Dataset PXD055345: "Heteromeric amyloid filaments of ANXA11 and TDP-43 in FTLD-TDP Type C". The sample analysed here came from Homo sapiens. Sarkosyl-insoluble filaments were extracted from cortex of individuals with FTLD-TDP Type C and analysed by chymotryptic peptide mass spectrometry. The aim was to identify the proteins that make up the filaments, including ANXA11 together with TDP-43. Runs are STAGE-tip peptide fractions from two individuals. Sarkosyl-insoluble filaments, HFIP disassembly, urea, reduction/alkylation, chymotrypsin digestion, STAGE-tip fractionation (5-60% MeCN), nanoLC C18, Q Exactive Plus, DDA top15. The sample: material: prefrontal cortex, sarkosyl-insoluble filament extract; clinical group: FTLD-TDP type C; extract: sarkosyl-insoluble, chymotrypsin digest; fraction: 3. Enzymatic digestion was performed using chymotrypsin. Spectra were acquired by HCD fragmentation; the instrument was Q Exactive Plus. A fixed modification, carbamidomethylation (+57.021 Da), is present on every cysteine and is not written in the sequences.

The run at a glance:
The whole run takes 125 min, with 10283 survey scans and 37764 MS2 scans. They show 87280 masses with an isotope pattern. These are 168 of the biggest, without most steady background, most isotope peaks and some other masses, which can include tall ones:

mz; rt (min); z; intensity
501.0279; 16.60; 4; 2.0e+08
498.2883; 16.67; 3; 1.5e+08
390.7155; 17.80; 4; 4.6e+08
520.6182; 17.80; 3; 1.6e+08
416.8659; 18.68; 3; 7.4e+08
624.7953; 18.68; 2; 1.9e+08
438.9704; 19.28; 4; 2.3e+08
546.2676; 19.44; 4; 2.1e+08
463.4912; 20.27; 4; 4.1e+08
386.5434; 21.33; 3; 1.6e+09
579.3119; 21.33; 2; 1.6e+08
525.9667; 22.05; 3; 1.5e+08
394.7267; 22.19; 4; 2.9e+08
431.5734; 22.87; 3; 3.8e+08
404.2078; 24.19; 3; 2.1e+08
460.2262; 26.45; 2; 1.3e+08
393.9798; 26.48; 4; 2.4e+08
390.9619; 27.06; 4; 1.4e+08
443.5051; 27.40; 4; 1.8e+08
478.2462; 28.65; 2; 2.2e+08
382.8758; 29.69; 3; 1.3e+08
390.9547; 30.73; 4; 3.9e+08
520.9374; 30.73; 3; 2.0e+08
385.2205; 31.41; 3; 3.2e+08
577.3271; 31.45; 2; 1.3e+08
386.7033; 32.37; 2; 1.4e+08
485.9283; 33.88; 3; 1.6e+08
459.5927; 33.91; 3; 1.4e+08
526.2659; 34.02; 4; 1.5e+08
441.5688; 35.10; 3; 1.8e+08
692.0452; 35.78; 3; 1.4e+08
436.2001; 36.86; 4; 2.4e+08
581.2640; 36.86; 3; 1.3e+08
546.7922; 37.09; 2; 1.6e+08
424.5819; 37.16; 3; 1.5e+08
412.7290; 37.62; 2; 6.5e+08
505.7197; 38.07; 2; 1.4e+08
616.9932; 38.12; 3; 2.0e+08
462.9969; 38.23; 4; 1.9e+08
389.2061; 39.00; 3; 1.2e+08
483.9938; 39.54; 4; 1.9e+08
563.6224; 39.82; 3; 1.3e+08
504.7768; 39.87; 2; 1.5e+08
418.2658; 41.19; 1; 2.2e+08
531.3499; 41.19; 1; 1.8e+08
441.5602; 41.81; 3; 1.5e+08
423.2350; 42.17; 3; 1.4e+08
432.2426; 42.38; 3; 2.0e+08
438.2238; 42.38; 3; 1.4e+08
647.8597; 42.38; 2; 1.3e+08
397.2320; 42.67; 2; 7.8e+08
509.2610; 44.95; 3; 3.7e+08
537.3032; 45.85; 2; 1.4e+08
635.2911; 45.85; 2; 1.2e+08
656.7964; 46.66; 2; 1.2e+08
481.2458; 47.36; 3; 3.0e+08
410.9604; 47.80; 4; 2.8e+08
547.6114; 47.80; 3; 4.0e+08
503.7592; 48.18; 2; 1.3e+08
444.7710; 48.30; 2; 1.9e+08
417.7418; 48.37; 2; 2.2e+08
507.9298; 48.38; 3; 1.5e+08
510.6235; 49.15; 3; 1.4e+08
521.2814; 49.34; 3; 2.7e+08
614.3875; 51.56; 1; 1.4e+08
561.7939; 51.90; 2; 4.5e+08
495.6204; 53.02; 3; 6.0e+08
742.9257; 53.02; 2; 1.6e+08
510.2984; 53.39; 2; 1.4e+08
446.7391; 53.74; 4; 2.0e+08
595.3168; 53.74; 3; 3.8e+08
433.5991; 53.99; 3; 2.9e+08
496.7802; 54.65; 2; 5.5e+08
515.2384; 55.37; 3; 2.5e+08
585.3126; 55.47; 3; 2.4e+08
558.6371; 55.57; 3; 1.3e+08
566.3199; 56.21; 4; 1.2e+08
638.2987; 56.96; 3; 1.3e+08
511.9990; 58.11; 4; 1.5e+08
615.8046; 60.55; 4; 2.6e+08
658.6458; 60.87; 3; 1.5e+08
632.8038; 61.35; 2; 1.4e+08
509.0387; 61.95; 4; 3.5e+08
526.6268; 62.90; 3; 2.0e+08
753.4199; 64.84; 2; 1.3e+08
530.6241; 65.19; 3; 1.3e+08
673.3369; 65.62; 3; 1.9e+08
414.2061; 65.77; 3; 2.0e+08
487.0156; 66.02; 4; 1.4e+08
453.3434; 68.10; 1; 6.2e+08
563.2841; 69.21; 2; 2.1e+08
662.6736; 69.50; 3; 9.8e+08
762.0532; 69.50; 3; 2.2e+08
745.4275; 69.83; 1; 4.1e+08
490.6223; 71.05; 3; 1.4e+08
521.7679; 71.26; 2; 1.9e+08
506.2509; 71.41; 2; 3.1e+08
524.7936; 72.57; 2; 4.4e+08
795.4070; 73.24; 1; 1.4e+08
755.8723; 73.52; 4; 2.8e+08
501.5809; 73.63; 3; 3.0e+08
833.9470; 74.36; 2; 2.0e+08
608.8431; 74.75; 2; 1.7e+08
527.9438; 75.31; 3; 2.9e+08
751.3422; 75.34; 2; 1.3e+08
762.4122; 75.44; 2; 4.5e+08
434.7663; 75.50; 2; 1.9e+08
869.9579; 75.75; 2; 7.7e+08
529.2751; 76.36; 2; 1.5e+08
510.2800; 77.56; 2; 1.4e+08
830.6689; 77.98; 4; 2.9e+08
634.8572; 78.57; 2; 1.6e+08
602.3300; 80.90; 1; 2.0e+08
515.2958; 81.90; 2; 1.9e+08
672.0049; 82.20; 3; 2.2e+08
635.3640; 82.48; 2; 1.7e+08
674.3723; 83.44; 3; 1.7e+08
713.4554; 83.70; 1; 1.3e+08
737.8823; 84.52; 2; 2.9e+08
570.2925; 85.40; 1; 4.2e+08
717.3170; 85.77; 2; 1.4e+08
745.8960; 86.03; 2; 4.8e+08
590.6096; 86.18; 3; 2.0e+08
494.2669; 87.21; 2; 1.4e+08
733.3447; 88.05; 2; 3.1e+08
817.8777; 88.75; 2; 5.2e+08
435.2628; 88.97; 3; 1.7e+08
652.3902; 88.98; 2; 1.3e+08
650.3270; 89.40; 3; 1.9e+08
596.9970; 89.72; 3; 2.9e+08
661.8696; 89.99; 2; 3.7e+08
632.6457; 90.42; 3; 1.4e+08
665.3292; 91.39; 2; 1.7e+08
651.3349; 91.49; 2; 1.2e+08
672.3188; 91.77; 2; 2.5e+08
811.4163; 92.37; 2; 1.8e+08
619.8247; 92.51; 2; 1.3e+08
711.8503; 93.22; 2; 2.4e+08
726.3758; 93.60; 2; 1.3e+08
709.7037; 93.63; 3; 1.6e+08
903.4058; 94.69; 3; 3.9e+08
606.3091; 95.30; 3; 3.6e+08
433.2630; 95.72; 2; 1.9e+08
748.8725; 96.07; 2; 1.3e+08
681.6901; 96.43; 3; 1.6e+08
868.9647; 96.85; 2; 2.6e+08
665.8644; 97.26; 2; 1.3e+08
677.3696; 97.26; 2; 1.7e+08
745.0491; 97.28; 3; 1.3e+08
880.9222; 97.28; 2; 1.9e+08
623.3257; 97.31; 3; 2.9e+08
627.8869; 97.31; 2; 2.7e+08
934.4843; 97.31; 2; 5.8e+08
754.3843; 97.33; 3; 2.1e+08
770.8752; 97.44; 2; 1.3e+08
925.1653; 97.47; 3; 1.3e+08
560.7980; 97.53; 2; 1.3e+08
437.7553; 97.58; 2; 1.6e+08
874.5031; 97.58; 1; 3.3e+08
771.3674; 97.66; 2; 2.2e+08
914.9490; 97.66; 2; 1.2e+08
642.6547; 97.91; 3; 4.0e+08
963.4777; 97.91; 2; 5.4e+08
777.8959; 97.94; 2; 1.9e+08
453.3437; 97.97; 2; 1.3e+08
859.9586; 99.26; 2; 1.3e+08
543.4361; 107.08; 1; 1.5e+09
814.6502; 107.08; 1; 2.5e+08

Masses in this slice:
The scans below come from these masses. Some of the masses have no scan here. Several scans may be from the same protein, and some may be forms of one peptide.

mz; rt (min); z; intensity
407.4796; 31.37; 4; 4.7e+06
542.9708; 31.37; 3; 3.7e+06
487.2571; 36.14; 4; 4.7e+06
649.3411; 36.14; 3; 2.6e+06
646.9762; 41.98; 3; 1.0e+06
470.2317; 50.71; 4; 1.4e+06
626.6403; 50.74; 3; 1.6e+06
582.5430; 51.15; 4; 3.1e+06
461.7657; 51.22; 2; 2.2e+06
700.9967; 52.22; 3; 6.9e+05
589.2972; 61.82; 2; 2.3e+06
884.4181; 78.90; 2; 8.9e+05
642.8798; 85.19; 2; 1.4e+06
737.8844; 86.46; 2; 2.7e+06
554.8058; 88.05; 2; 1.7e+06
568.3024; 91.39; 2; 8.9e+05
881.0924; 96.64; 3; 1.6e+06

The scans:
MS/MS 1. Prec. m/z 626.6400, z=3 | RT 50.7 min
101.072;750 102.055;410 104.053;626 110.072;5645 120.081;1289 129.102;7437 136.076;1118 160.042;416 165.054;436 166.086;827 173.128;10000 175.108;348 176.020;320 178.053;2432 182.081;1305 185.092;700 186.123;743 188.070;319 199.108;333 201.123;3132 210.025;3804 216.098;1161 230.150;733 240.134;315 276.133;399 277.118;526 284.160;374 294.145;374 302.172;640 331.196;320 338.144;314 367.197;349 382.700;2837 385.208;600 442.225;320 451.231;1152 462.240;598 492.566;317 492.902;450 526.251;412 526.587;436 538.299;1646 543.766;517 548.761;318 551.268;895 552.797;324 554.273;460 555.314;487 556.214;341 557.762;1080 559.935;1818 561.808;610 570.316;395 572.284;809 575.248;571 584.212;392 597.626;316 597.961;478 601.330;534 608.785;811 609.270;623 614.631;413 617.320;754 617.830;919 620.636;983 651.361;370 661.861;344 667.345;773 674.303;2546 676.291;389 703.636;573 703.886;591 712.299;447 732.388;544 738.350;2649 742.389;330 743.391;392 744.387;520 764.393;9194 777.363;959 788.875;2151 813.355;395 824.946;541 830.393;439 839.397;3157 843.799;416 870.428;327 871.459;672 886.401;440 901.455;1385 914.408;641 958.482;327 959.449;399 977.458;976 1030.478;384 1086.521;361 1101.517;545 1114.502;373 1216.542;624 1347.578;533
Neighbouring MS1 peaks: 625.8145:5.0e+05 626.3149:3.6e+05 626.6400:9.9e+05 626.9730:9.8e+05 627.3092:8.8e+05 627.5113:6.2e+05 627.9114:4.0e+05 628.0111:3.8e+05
Assignment: SLTTKMDAEHPELRSY
Posterior probability: 0.99
Annotation:
immonium E: 102.055
immonium M: 104.053
immonium H: 110.072
immonium Y: 136.076
a2: 173.128
y1: 182.081
b2: 201.123
int(TK): 230.150
b3-H2O: 284.160
b3: 302.172
int(TTK): 331.196
int(AEH): 338.144
y6++: 382.700
b4-H2O: 385.208
y7-H2O++: 442.225
y7++: 451.231
int(TTKM): 462.240
y13+++: 526.251
y13+++ isotope: 526.587
y4: 538.299
b10-H2O++: 548.761
y9++: 551.268
b10++: 557.762
y14+++: 559.935
y15+++: 597.626
y15+++ isotope: 597.961
y10++: 608.785
p-H2O+++: 620.636
y5: 667.345
y11++: 674.303
y12++: 738.350
y6: 764.393
y13++: 788.875
b8-H2O: 830.393
y14++: 839.397
y7: 901.455
b9-H2O: 959.449
b9: 977.458
y8: 1030.478
a10: 1086.521
y9: 1101.517
b10: 1114.502
y10: 1216.542
y11: 1347.578

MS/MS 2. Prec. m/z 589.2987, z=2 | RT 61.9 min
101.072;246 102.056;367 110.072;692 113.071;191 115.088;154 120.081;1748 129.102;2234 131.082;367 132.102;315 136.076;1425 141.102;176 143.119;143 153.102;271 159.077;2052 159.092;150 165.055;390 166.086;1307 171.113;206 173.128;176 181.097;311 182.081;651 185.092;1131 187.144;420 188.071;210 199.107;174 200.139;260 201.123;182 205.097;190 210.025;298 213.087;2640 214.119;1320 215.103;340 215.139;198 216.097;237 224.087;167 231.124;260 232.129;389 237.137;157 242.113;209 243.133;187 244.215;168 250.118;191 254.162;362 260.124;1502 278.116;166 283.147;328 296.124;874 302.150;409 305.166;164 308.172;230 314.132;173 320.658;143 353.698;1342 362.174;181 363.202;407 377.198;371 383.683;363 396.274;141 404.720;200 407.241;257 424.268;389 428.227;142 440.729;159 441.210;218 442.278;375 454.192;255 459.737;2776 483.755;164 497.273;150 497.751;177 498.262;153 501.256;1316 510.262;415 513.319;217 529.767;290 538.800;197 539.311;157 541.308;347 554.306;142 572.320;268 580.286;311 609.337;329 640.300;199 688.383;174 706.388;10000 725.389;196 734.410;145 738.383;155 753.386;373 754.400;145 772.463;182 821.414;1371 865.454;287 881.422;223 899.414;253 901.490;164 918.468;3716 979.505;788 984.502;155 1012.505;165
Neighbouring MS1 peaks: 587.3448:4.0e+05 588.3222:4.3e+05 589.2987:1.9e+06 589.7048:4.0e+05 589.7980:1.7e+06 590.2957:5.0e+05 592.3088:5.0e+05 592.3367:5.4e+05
Assignment: TGTPDPSRSIF
Posterior probability: 0.99
Annotation:
immonium F: 120.081
a2: 131.082
b2: 159.077
y1: 166.086
int(TP-CO): 171.113
int(SI-CO): 173.128
int(TP-H2O): 181.097
int(PS): 185.092
int(TP): 199.107
int(SI): 201.123
int(PD): 213.087
a3: 232.129
b3-H2O: 242.113
b3: 260.124
y6++: 353.698
int(PSRS): 428.227
b9-H2O++: 441.210
b5-H2O: 454.192
y8++: 459.737
b10-H2O++: 497.751
y9-H2O++: 501.256
y9++: 510.262
y10-H2O++: 529.767
int(PSRSI): 541.308
p-H2O++: 580.286
y5: 609.337
int(PDPSRS): 640.300
y6-H2O: 688.383
y6: 706.388
y7: 821.414
b9: 899.414
y8: 918.468
b10: 1012.505

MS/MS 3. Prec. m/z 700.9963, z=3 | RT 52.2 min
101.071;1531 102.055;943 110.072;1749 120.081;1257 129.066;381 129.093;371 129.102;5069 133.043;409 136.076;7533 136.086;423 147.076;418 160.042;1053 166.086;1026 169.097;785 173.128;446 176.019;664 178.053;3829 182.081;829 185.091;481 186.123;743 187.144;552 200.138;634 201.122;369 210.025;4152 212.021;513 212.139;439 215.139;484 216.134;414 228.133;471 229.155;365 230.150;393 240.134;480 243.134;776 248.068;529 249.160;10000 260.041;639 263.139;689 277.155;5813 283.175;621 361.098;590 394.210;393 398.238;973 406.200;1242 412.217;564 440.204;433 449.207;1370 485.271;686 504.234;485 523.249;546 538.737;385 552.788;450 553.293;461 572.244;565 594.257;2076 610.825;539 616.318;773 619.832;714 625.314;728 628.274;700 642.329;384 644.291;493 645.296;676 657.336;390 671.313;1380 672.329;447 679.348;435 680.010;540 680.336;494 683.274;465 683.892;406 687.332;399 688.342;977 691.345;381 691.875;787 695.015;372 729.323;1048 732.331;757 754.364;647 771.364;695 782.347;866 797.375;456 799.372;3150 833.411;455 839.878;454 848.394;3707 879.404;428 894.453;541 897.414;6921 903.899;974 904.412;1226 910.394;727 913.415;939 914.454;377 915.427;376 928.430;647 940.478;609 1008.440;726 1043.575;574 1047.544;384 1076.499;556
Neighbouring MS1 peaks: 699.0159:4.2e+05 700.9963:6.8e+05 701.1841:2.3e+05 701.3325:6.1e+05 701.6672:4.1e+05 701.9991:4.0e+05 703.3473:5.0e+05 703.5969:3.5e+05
Assignment: YLEPGKECVQPATKSCSF
Posterior probability: 0.90
Annotation:
immonium Q: 101.071
immonium E: 102.055
immonium F: 120.081
immonium C(cam): 133.043
immonium Y: 136.076
y1: 166.086
int(PA): 169.097
int(GK): 186.123
int(VQ-CO): 200.138
int(TK-H2O): 212.139
int(LE-CO): 215.139
int(KS): 216.134
int(VQ): 228.133
int(TK): 230.150
int(LE): 243.134
int(SC): 248.068
a2: 249.160
b2: 277.155
int(PGK): 283.175
int(PATK): 398.238
b3: 406.200
int(EPGK): 412.217
y8-H2O++: 440.204
y8++: 449.207
int(PATKS): 485.271
y9-H2O++: 504.234
y5: 628.274
int(PGKECV): 671.313
y6: 729.323
y13++: 771.364
y7-H2O: 782.347
y15-NH3++: 839.878
y15++: 848.394
y8-H2O: 879.404
y8: 897.414
y16-NH3++: 904.412
y9-NH3: 1008.440
b9: 1076.499

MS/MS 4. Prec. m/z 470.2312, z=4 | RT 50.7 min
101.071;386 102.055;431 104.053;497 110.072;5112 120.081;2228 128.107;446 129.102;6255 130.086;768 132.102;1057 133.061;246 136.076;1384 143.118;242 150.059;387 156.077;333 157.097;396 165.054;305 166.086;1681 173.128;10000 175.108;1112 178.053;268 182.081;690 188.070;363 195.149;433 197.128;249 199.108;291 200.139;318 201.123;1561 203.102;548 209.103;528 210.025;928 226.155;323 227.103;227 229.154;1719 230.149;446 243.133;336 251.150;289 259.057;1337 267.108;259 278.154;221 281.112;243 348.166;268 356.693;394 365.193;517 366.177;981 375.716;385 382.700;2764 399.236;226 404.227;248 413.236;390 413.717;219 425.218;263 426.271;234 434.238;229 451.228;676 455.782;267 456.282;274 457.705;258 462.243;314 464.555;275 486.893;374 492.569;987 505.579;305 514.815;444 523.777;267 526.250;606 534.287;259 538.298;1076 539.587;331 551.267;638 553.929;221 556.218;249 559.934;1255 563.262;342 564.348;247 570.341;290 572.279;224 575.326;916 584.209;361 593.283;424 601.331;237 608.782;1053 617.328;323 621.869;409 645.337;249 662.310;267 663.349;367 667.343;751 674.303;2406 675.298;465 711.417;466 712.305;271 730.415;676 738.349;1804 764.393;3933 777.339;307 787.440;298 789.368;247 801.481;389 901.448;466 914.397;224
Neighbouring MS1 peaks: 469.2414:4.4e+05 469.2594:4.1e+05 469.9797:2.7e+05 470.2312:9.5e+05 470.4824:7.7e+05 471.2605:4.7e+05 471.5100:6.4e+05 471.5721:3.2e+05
Same neutral mass as scan 1, at another charge and at about the same time. The peaks in common include that scan's y7, y7++, y9++, y10++, y11++, y12++, y13+++ and y14+++.
Assignment: SLTTKMDAEHPELRSY
Posterior probability: 0.99
Annotation:
immonium E: 102.055
immonium M: 104.053
immonium H: 110.072
immonium Y: 136.076
a2: 173.128
int(TT-CO): 175.108
y1: 182.081
int(PE-CO): 199.108
b2: 201.123
int(TT): 203.102
int(PE): 227.103
int(TK): 230.149
int(EL): 243.133
int(EH): 267.108
y6++: 382.700
int(ELR): 399.236
y3: 425.218
y7++: 451.228
y12+++: 492.569
y13+++: 526.250
y4: 538.298
y9++: 551.267
y14+++: 559.934
y10++: 608.782
y5: 667.343
y11++: 674.303
y12++: 738.349
y6: 764.393
y7: 901.448

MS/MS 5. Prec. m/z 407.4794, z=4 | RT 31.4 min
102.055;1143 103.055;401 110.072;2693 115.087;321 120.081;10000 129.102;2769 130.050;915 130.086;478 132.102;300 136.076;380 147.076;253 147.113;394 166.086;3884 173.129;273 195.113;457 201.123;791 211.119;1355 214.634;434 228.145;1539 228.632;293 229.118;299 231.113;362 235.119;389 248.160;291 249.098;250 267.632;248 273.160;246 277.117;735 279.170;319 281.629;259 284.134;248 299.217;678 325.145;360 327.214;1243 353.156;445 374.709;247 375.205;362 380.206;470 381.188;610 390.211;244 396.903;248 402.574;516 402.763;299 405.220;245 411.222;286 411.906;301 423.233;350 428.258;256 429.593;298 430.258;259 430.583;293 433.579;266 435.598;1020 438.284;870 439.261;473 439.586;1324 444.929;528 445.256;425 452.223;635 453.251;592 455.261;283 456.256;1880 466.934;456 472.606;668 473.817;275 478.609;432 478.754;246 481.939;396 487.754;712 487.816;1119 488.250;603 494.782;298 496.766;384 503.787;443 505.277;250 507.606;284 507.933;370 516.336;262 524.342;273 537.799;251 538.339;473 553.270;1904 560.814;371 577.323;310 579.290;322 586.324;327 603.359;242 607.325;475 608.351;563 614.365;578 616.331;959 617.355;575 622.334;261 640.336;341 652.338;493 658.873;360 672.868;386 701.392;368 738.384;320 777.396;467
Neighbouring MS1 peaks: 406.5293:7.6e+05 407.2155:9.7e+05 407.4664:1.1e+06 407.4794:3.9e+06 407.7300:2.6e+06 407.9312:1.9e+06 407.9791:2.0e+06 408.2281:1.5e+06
Assignment: ARVEPSHKSKIVEF
Posterior probability: 0.99
Annotation:
immonium E: 102.055
immonium H: 110.072
immonium F: 120.081
y1: 166.086
int(VE-CO): 201.123
b2-NH3: 211.119
b2: 228.145
b4++: 228.632
int(VE): 229.118
y2-H2O: 277.117
a3: 299.217
b3: 327.214
b11+++: 411.906
a4: 428.258
b12+++: 444.929
b8++: 453.251
b4: 456.256
b9-NH3++: 488.250
b9++: 496.766
y9++: 537.799
b10++: 560.814
y10-H2O++: 577.323
y10++: 586.324
b11-H2O++: 608.351
b11++: 617.355
b6-H2O: 622.334
b6: 640.336
b7: 777.396

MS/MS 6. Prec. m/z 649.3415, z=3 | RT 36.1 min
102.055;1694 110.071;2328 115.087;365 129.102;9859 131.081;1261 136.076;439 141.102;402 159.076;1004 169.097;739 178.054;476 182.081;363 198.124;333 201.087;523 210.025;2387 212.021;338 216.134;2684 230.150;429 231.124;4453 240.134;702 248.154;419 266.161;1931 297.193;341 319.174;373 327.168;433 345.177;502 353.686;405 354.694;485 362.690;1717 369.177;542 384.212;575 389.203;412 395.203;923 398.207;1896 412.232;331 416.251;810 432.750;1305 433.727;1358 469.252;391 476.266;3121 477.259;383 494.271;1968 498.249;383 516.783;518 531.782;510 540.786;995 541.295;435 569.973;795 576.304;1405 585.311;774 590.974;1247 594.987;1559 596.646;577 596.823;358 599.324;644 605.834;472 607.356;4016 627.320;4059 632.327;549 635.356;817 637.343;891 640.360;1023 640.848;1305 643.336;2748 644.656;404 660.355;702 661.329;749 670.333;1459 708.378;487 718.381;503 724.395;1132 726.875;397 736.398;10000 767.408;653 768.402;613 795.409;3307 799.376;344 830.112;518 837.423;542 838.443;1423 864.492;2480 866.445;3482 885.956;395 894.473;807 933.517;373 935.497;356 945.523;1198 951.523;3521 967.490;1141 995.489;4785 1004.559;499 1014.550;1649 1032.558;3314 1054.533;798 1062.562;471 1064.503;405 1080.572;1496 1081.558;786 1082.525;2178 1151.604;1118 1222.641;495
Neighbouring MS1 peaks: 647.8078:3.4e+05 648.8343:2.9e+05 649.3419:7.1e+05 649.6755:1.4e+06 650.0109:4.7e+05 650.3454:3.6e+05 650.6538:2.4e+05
Assignment: SAPRSGAPAAESKEIVRGY
Posterior probability: 0.99
Annotation:
immonium E: 102.055
a2: 131.081
immonium Y: 136.076
int(AP-CO): 141.102
b2: 159.076
int(AP): 169.097
y1: 182.081
int(SK-H2O): 198.124
int(AE): 201.087
int(SK): 216.134
int(APA): 240.134
int(ESK-H2O): 327.168
int(ESK): 345.177
b8-H2O++: 353.686
b8++: 362.690
int(PAAE): 369.177
b9-H2O++: 389.203
y3: 395.203
b9++: 398.207
b4: 412.232
y7++: 432.750
b10++: 433.727
int(PRSGA): 469.252
y8++: 476.266
y4: 494.271
b11++: 498.249
y9-H2O++: 531.782
y9++: 540.786
y10++: 576.304
a7: 599.324
y5: 607.356
b7: 627.320
p-H2O+++: 643.336
y12++: 660.355
b14-H2O++: 661.329
b14++: 670.333
y6-H2O: 718.381
b15++: 726.875
y6: 736.398
b16-H2O++: 767.408
b9: 795.409
y7: 864.492
b10: 866.445
y17-NH3++: 885.956
y17++: 894.473
y8-H2O: 933.517
y8: 951.523
a11: 967.490
b11: 995.489
a12: 1054.533
y9-H2O: 1062.562
b12-H2O: 1064.503
y9: 1080.572
b12: 1082.525
y10: 1151.604
y11: 1222.641

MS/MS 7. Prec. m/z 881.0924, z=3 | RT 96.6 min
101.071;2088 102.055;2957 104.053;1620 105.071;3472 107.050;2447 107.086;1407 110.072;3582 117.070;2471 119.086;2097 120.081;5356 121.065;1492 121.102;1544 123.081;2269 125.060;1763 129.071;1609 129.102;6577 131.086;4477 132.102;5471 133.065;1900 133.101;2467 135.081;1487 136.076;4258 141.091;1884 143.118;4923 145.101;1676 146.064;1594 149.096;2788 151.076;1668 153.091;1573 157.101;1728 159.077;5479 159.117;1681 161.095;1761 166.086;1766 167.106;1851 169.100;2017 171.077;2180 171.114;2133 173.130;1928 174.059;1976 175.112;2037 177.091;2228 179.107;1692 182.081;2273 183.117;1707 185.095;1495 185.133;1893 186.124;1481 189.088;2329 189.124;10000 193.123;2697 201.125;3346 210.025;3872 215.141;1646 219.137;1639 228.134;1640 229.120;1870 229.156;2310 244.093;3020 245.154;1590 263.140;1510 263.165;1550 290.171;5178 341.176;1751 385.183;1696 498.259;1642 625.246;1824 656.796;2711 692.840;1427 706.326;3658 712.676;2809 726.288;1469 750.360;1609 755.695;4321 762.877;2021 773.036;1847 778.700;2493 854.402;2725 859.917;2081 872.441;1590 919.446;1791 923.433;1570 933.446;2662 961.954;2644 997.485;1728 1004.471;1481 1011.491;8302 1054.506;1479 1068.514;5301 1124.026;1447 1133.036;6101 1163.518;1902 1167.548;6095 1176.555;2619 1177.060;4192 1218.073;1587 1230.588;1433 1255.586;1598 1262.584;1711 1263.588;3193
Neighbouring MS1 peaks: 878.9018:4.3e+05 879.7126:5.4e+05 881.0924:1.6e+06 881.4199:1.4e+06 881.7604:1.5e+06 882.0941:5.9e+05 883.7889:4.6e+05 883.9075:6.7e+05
Assignment: (+42.01)-MENAHTKTVEEVLGHFGVNESTGL
Posterior probability: 0.99
Annotation:
immonium E: 102.055
immonium M: 104.053
immonium H: 110.072
immonium F: 120.081
y1: 132.102
a1: 146.064
y2-H2O: 171.114
b1: 174.059
y2: 189.124
y3: 290.171
b5: 625.246
b11++: 656.796
b12++: 706.326
b6: 726.288
b13++: 762.877
b15++: 859.917
b16++: 933.446
b17++: 961.954
b18++: 1011.491
b9: 1054.506
b19++: 1068.514
b20-H2O++: 1124.026
b20++: 1133.036
b21-H2O++: 1167.548
b21++: 1176.555
b21++ isotope: 1177.060
b22-H2O++: 1218.073
b23++: 1255.586

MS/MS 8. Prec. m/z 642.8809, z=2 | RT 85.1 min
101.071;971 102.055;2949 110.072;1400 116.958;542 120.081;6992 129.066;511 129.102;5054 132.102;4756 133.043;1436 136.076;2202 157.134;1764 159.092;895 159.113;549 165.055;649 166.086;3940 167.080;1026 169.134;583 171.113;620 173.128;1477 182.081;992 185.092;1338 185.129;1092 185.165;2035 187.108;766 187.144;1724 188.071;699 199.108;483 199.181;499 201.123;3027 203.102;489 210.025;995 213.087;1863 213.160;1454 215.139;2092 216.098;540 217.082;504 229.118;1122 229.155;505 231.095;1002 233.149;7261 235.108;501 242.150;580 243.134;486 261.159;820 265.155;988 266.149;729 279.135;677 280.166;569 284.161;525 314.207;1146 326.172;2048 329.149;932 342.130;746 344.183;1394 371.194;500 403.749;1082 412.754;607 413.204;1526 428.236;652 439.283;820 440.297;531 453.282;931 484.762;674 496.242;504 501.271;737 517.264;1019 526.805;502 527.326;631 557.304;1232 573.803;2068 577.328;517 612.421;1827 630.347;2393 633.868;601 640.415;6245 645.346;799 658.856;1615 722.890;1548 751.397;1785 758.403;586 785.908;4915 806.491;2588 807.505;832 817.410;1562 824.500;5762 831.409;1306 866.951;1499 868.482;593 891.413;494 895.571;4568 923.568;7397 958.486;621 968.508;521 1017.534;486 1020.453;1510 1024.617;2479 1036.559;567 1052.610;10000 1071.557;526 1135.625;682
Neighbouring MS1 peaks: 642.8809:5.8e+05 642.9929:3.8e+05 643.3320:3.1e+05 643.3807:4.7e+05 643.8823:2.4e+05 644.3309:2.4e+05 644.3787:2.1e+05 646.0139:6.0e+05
Assignment: AIVRSLPSVETL
Posterior probability: 0.99
Annotation:
immonium E: 102.055
y1: 132.102
a2: 157.134
b2: 185.129
y2-H2O: 215.139
y2: 233.149
int(PSV-H2O): 266.149
int(PSV): 284.161
y3-H2O: 344.183
b8-H2O++: 403.749
b8++: 412.754
int(PSVE): 413.204
b4: 440.297
b9-H2O++: 453.282
b10++: 526.805
b5: 527.326
b11++: 577.328
a6: 612.421
b6: 640.415
y6: 645.346
b8-H2O: 806.491
b8: 824.500
a9: 895.571
b9: 923.568
a10: 1024.617
b10: 1052.610

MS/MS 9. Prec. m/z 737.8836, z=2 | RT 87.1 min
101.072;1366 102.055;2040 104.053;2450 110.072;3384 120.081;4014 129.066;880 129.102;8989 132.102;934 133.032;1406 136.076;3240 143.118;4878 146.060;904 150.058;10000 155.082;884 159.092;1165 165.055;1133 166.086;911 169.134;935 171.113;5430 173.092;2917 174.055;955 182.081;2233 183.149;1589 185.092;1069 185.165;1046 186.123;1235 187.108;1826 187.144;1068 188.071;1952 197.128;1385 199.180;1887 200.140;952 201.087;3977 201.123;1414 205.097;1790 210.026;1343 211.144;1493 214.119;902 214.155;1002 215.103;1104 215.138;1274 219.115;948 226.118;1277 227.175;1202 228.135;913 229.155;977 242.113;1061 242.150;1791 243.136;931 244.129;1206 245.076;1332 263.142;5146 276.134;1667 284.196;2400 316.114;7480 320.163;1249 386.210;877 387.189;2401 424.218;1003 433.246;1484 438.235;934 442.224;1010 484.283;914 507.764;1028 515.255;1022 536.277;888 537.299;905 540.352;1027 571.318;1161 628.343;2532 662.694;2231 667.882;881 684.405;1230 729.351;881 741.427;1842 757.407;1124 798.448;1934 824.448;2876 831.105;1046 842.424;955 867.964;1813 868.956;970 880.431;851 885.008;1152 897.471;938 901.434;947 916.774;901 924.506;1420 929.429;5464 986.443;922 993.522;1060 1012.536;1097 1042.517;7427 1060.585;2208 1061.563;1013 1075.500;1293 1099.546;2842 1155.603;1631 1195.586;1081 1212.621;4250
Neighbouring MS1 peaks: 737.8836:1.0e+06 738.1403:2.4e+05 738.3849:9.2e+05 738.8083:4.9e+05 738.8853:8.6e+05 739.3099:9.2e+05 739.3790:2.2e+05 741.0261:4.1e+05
Assignment: no confident match

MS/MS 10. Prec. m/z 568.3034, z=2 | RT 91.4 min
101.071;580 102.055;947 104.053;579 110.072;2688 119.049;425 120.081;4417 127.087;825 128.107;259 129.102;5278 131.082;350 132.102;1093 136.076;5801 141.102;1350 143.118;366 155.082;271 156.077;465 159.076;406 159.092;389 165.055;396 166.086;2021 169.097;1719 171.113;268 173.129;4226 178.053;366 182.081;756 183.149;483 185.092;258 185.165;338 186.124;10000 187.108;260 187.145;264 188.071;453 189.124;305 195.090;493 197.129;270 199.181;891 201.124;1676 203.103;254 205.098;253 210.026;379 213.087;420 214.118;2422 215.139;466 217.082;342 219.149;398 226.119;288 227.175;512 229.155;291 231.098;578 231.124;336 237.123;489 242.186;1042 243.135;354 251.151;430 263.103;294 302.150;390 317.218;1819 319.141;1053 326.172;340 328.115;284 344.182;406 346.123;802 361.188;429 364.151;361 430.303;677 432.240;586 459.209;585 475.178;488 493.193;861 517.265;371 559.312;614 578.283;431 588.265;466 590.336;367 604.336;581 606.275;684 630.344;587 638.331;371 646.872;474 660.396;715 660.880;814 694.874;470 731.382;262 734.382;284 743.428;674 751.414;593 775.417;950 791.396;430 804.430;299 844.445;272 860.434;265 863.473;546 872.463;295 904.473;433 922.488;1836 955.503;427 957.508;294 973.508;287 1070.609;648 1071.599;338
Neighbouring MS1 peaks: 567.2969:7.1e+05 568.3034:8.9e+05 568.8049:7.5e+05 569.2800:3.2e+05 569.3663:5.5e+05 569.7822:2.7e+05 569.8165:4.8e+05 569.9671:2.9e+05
Assignment: NVFDTELKGL
Posterior probability: 0.99
Annotation:
immonium E: 102.055
immonium F: 120.081
y1: 132.102
y2-H2O: 171.113
a2: 186.124
y2: 189.124
b2: 214.118
y3: 317.218
int(TEL-H2O): 326.172
int(DTE-H2O): 328.115
int(TEL): 344.182
int(DTE): 346.123
b3: 361.188
int(FDT): 364.151
y4: 430.303
int(DTEL): 459.209
int(FDTE): 493.193
y6: 660.396
y7: 775.417
y8-H2O: 904.473
y8: 922.488

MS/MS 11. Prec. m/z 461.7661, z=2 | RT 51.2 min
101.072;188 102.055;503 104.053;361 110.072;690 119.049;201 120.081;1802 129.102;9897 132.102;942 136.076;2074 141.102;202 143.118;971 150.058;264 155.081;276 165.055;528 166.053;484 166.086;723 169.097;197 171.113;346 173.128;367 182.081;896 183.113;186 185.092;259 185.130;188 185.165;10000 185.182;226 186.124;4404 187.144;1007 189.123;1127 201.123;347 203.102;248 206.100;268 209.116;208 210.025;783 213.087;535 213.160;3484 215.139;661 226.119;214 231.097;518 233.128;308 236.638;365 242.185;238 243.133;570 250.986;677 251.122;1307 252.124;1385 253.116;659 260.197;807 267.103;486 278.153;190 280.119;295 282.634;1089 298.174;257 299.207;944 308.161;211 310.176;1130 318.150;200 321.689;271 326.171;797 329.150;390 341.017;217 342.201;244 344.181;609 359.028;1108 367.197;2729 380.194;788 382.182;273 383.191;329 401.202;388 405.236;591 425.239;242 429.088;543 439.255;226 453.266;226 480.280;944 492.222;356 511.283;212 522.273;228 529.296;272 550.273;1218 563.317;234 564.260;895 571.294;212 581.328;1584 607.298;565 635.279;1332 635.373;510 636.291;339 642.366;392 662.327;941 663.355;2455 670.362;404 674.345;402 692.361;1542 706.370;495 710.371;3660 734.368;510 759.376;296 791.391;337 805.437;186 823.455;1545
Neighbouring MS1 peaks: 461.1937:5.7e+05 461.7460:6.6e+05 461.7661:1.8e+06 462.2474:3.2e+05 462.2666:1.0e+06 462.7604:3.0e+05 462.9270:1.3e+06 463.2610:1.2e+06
Assignment: VLETIGKY
Posterior probability: 0.99
Annotation:
immonium E: 102.055
immonium Y: 136.076
y1: 182.081
a2: 185.165
b2: 213.160
int(IGK): 299.207
y2: 310.176
int(LET-H2O): 326.171
b3: 342.201
int(LET): 344.181
y3: 367.197
int(ETIG): 401.202
b4-H2O: 425.239
y4: 480.280
y5-H2O: 563.317
y5: 581.328
y6-H2O: 692.361
y6: 710.371
y7-H2O: 805.437
y7: 823.455

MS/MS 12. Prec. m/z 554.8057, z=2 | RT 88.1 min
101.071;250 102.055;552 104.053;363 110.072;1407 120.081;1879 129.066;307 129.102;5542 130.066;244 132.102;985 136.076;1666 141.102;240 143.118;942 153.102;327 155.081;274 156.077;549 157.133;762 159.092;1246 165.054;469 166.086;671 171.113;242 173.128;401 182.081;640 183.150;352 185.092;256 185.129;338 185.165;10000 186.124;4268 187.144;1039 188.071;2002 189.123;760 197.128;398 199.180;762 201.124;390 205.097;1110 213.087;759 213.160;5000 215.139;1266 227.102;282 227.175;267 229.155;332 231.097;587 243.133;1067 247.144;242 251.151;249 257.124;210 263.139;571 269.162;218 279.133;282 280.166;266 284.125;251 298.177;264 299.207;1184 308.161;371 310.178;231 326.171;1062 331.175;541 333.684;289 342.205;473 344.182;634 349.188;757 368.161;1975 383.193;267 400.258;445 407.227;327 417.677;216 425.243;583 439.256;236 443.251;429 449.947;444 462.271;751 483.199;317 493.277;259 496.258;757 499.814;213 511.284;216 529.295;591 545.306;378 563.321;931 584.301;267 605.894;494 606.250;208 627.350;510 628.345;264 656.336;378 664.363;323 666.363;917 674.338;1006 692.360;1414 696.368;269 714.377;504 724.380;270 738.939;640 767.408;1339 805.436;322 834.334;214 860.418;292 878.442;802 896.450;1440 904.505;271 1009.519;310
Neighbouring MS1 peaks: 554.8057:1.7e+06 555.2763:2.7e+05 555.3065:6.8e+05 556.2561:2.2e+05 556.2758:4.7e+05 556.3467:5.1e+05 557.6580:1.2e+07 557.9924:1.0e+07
Against scan 11, this peptide measures about 186.08 Da heavier. Shared peaks include scan 11's b2 and b3. Shifted by that mass: scan 11's y1 to 368.161 (y2 here), y2 to 496.258 (y3 here), y4 to 666.363 (y5 here), y5 to 767.408 (y6 here), y6 to 896.450 (y7 here).
Assignment: VLETIGKYW
Posterior probability: 0.99
Annotation:
immonium E: 102.055
immonium Y: 136.076
immonium W: 159.092
a2: 185.165
y1: 205.097
b2: 213.160
int(IGK): 299.207
int(LET-H2O): 326.171
y5++: 333.684
b3: 342.205
int(LET): 344.182
int(GKY): 349.188
y2: 368.161
int(TIGK): 400.258
b4-H2O: 425.243
b4: 443.251
int(IGKY): 462.271
y3: 496.258
y5: 666.363
y6: 767.408
y7-H2O: 878.442
y7: 896.450

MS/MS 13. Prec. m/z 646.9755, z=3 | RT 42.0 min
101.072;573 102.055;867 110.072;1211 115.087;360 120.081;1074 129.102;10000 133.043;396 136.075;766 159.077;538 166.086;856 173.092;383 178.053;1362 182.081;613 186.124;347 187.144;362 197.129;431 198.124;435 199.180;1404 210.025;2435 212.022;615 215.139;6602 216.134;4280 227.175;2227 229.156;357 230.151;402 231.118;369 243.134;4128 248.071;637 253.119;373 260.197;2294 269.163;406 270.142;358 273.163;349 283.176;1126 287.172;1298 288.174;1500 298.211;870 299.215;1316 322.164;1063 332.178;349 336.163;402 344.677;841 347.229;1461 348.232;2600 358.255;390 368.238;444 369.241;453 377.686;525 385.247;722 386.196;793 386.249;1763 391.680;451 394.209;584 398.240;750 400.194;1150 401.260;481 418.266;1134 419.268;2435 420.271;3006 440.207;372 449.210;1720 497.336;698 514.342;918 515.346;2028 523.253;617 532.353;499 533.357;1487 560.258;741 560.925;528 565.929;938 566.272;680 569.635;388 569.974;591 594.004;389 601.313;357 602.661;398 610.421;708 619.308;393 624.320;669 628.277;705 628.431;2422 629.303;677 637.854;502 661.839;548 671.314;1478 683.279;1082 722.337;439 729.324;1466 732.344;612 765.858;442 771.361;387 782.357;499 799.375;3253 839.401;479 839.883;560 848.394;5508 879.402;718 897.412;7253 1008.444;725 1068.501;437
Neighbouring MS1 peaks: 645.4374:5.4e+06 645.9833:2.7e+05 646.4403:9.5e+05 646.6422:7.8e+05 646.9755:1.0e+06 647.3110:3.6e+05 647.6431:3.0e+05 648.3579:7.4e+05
Assignment: LEPGKECVQPATKSCSF selected as M+1
Posterior probability: 0.90
Annotation:
immonium Q: 101.072
immonium E: 102.055
immonium F: 120.081
immonium C(cam): 133.043
y1: 166.086
a2: 215.139
b2: 243.134
y2: 253.119
int(PAT): 270.142
int(PGK): 283.176
y7-H2O++: 391.680
int(PATK): 398.240
y8-H2O++: 440.207
y8++: 449.210
y15+++: 565.929
y5: 628.277
int(PGKECV): 671.314
y6: 729.324
y13++: 771.361
y7-H2O: 782.357
y15-NH3++: 839.883
y15++: 848.394
y8-H2O: 879.402
y8: 897.412
y9-NH3: 1008.444

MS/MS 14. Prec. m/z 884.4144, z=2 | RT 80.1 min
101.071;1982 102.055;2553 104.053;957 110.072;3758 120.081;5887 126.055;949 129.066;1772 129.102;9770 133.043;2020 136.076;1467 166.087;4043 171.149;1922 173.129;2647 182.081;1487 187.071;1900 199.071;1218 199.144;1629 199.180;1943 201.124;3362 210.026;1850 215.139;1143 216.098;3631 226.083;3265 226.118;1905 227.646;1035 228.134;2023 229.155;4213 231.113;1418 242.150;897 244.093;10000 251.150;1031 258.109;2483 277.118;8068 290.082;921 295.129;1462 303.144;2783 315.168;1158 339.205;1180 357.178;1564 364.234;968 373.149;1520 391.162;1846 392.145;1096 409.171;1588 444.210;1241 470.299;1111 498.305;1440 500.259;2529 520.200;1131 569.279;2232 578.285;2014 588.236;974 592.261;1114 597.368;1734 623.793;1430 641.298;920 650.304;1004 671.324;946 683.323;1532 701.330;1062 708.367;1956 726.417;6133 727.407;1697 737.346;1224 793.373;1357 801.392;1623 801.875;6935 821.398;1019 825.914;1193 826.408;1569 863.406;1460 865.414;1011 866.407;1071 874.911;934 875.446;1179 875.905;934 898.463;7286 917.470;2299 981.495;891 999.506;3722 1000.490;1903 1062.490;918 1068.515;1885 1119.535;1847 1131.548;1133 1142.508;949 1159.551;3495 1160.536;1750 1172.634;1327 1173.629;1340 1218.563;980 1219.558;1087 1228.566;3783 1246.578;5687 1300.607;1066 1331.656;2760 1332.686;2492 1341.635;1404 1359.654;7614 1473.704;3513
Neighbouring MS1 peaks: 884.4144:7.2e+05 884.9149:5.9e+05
Assignment: ILDRVEGDTCSLNEF
Posterior probability: 0.99
Annotation:
immonium E: 102.055
immonium F: 120.081
immonium C(cam): 133.043
y1: 166.087
a2: 199.180
y2-H2O: 277.118
y2: 295.129
int(SLN): 315.168
int(LNE): 357.178
y3-H2O: 391.162
y3-NH3: 392.145
y3: 409.171
int(SLNE): 444.210
b4: 498.305
b9++: 500.259
y5-NH3: 592.261
b5: 597.368
b11++: 623.793
b12-H2O++: 671.324
b6: 726.417
b13++: 737.346
b14-NH3++: 793.373
b14++: 801.875
p-NH3++: 875.905
b8: 898.463
b9-H2O: 981.495
b9: 999.506
a10: 1131.548
b10-NH3: 1142.508
b10: 1159.551
b11-H2O: 1228.566
b11: 1246.578
a12: 1331.656
b12-H2O: 1341.635
b12: 1359.654
b13: 1473.704

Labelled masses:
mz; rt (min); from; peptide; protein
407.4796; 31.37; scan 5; ARVEPSHKSKIVEF; ATP2A2
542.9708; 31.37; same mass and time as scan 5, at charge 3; ARVEPSHKSKIVEF; ATP2A2
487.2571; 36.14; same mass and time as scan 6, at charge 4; SAPRSGAPAAESKEIVRGY; PHPT1
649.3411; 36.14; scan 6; SAPRSGAPAAESKEIVRGY; PHPT1
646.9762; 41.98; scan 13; LEPGKECVQPATKSCSF selected as M+1; ATP2A2
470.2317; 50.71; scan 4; SLTTKMDAEHPELRSY; SCRN1
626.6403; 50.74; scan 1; SLTTKMDAEHPELRSY; SCRN1
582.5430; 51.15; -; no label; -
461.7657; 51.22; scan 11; VLETIGKY; SCRN1
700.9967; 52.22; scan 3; YLEPGKECVQPATKSCSF; ATP2A2
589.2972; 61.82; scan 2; TGTPDPSRSIF; SCRN1
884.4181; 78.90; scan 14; ILDRVEGDTCSLNEF; ATP2A2
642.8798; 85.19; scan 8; AIVRSLPSVETL; ATP2A2 (or a close relative)
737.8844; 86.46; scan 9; no label; -
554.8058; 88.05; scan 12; VLETIGKYW; SCRN1
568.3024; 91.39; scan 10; NVFDTELKGL; ATP2A2
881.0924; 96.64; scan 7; (+42.01)-MENAHTKTVEEVLGHFGVNESTGL; ATP2A2

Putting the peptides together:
- Scans 1, 2, 4, 11 and 12: 4 peptides of Secernin-1 (SCRN1, Q12765). These scans cover residues 167-175, 192-207 and 295-305 of its 414 residues.
- Scans 3, 5, 7, 8, 10, 13 and 14: 7 peptides of Sarcoplasmic/endoplasmic reticulum calcium ATPase 2 (ATP2A2, P16615). These scans cover residues 1-24, 331-342, 368-382, 453-462, 676-689 and 990-1007 of its 1042 residues. 1 of the peptides could also come from a close relative.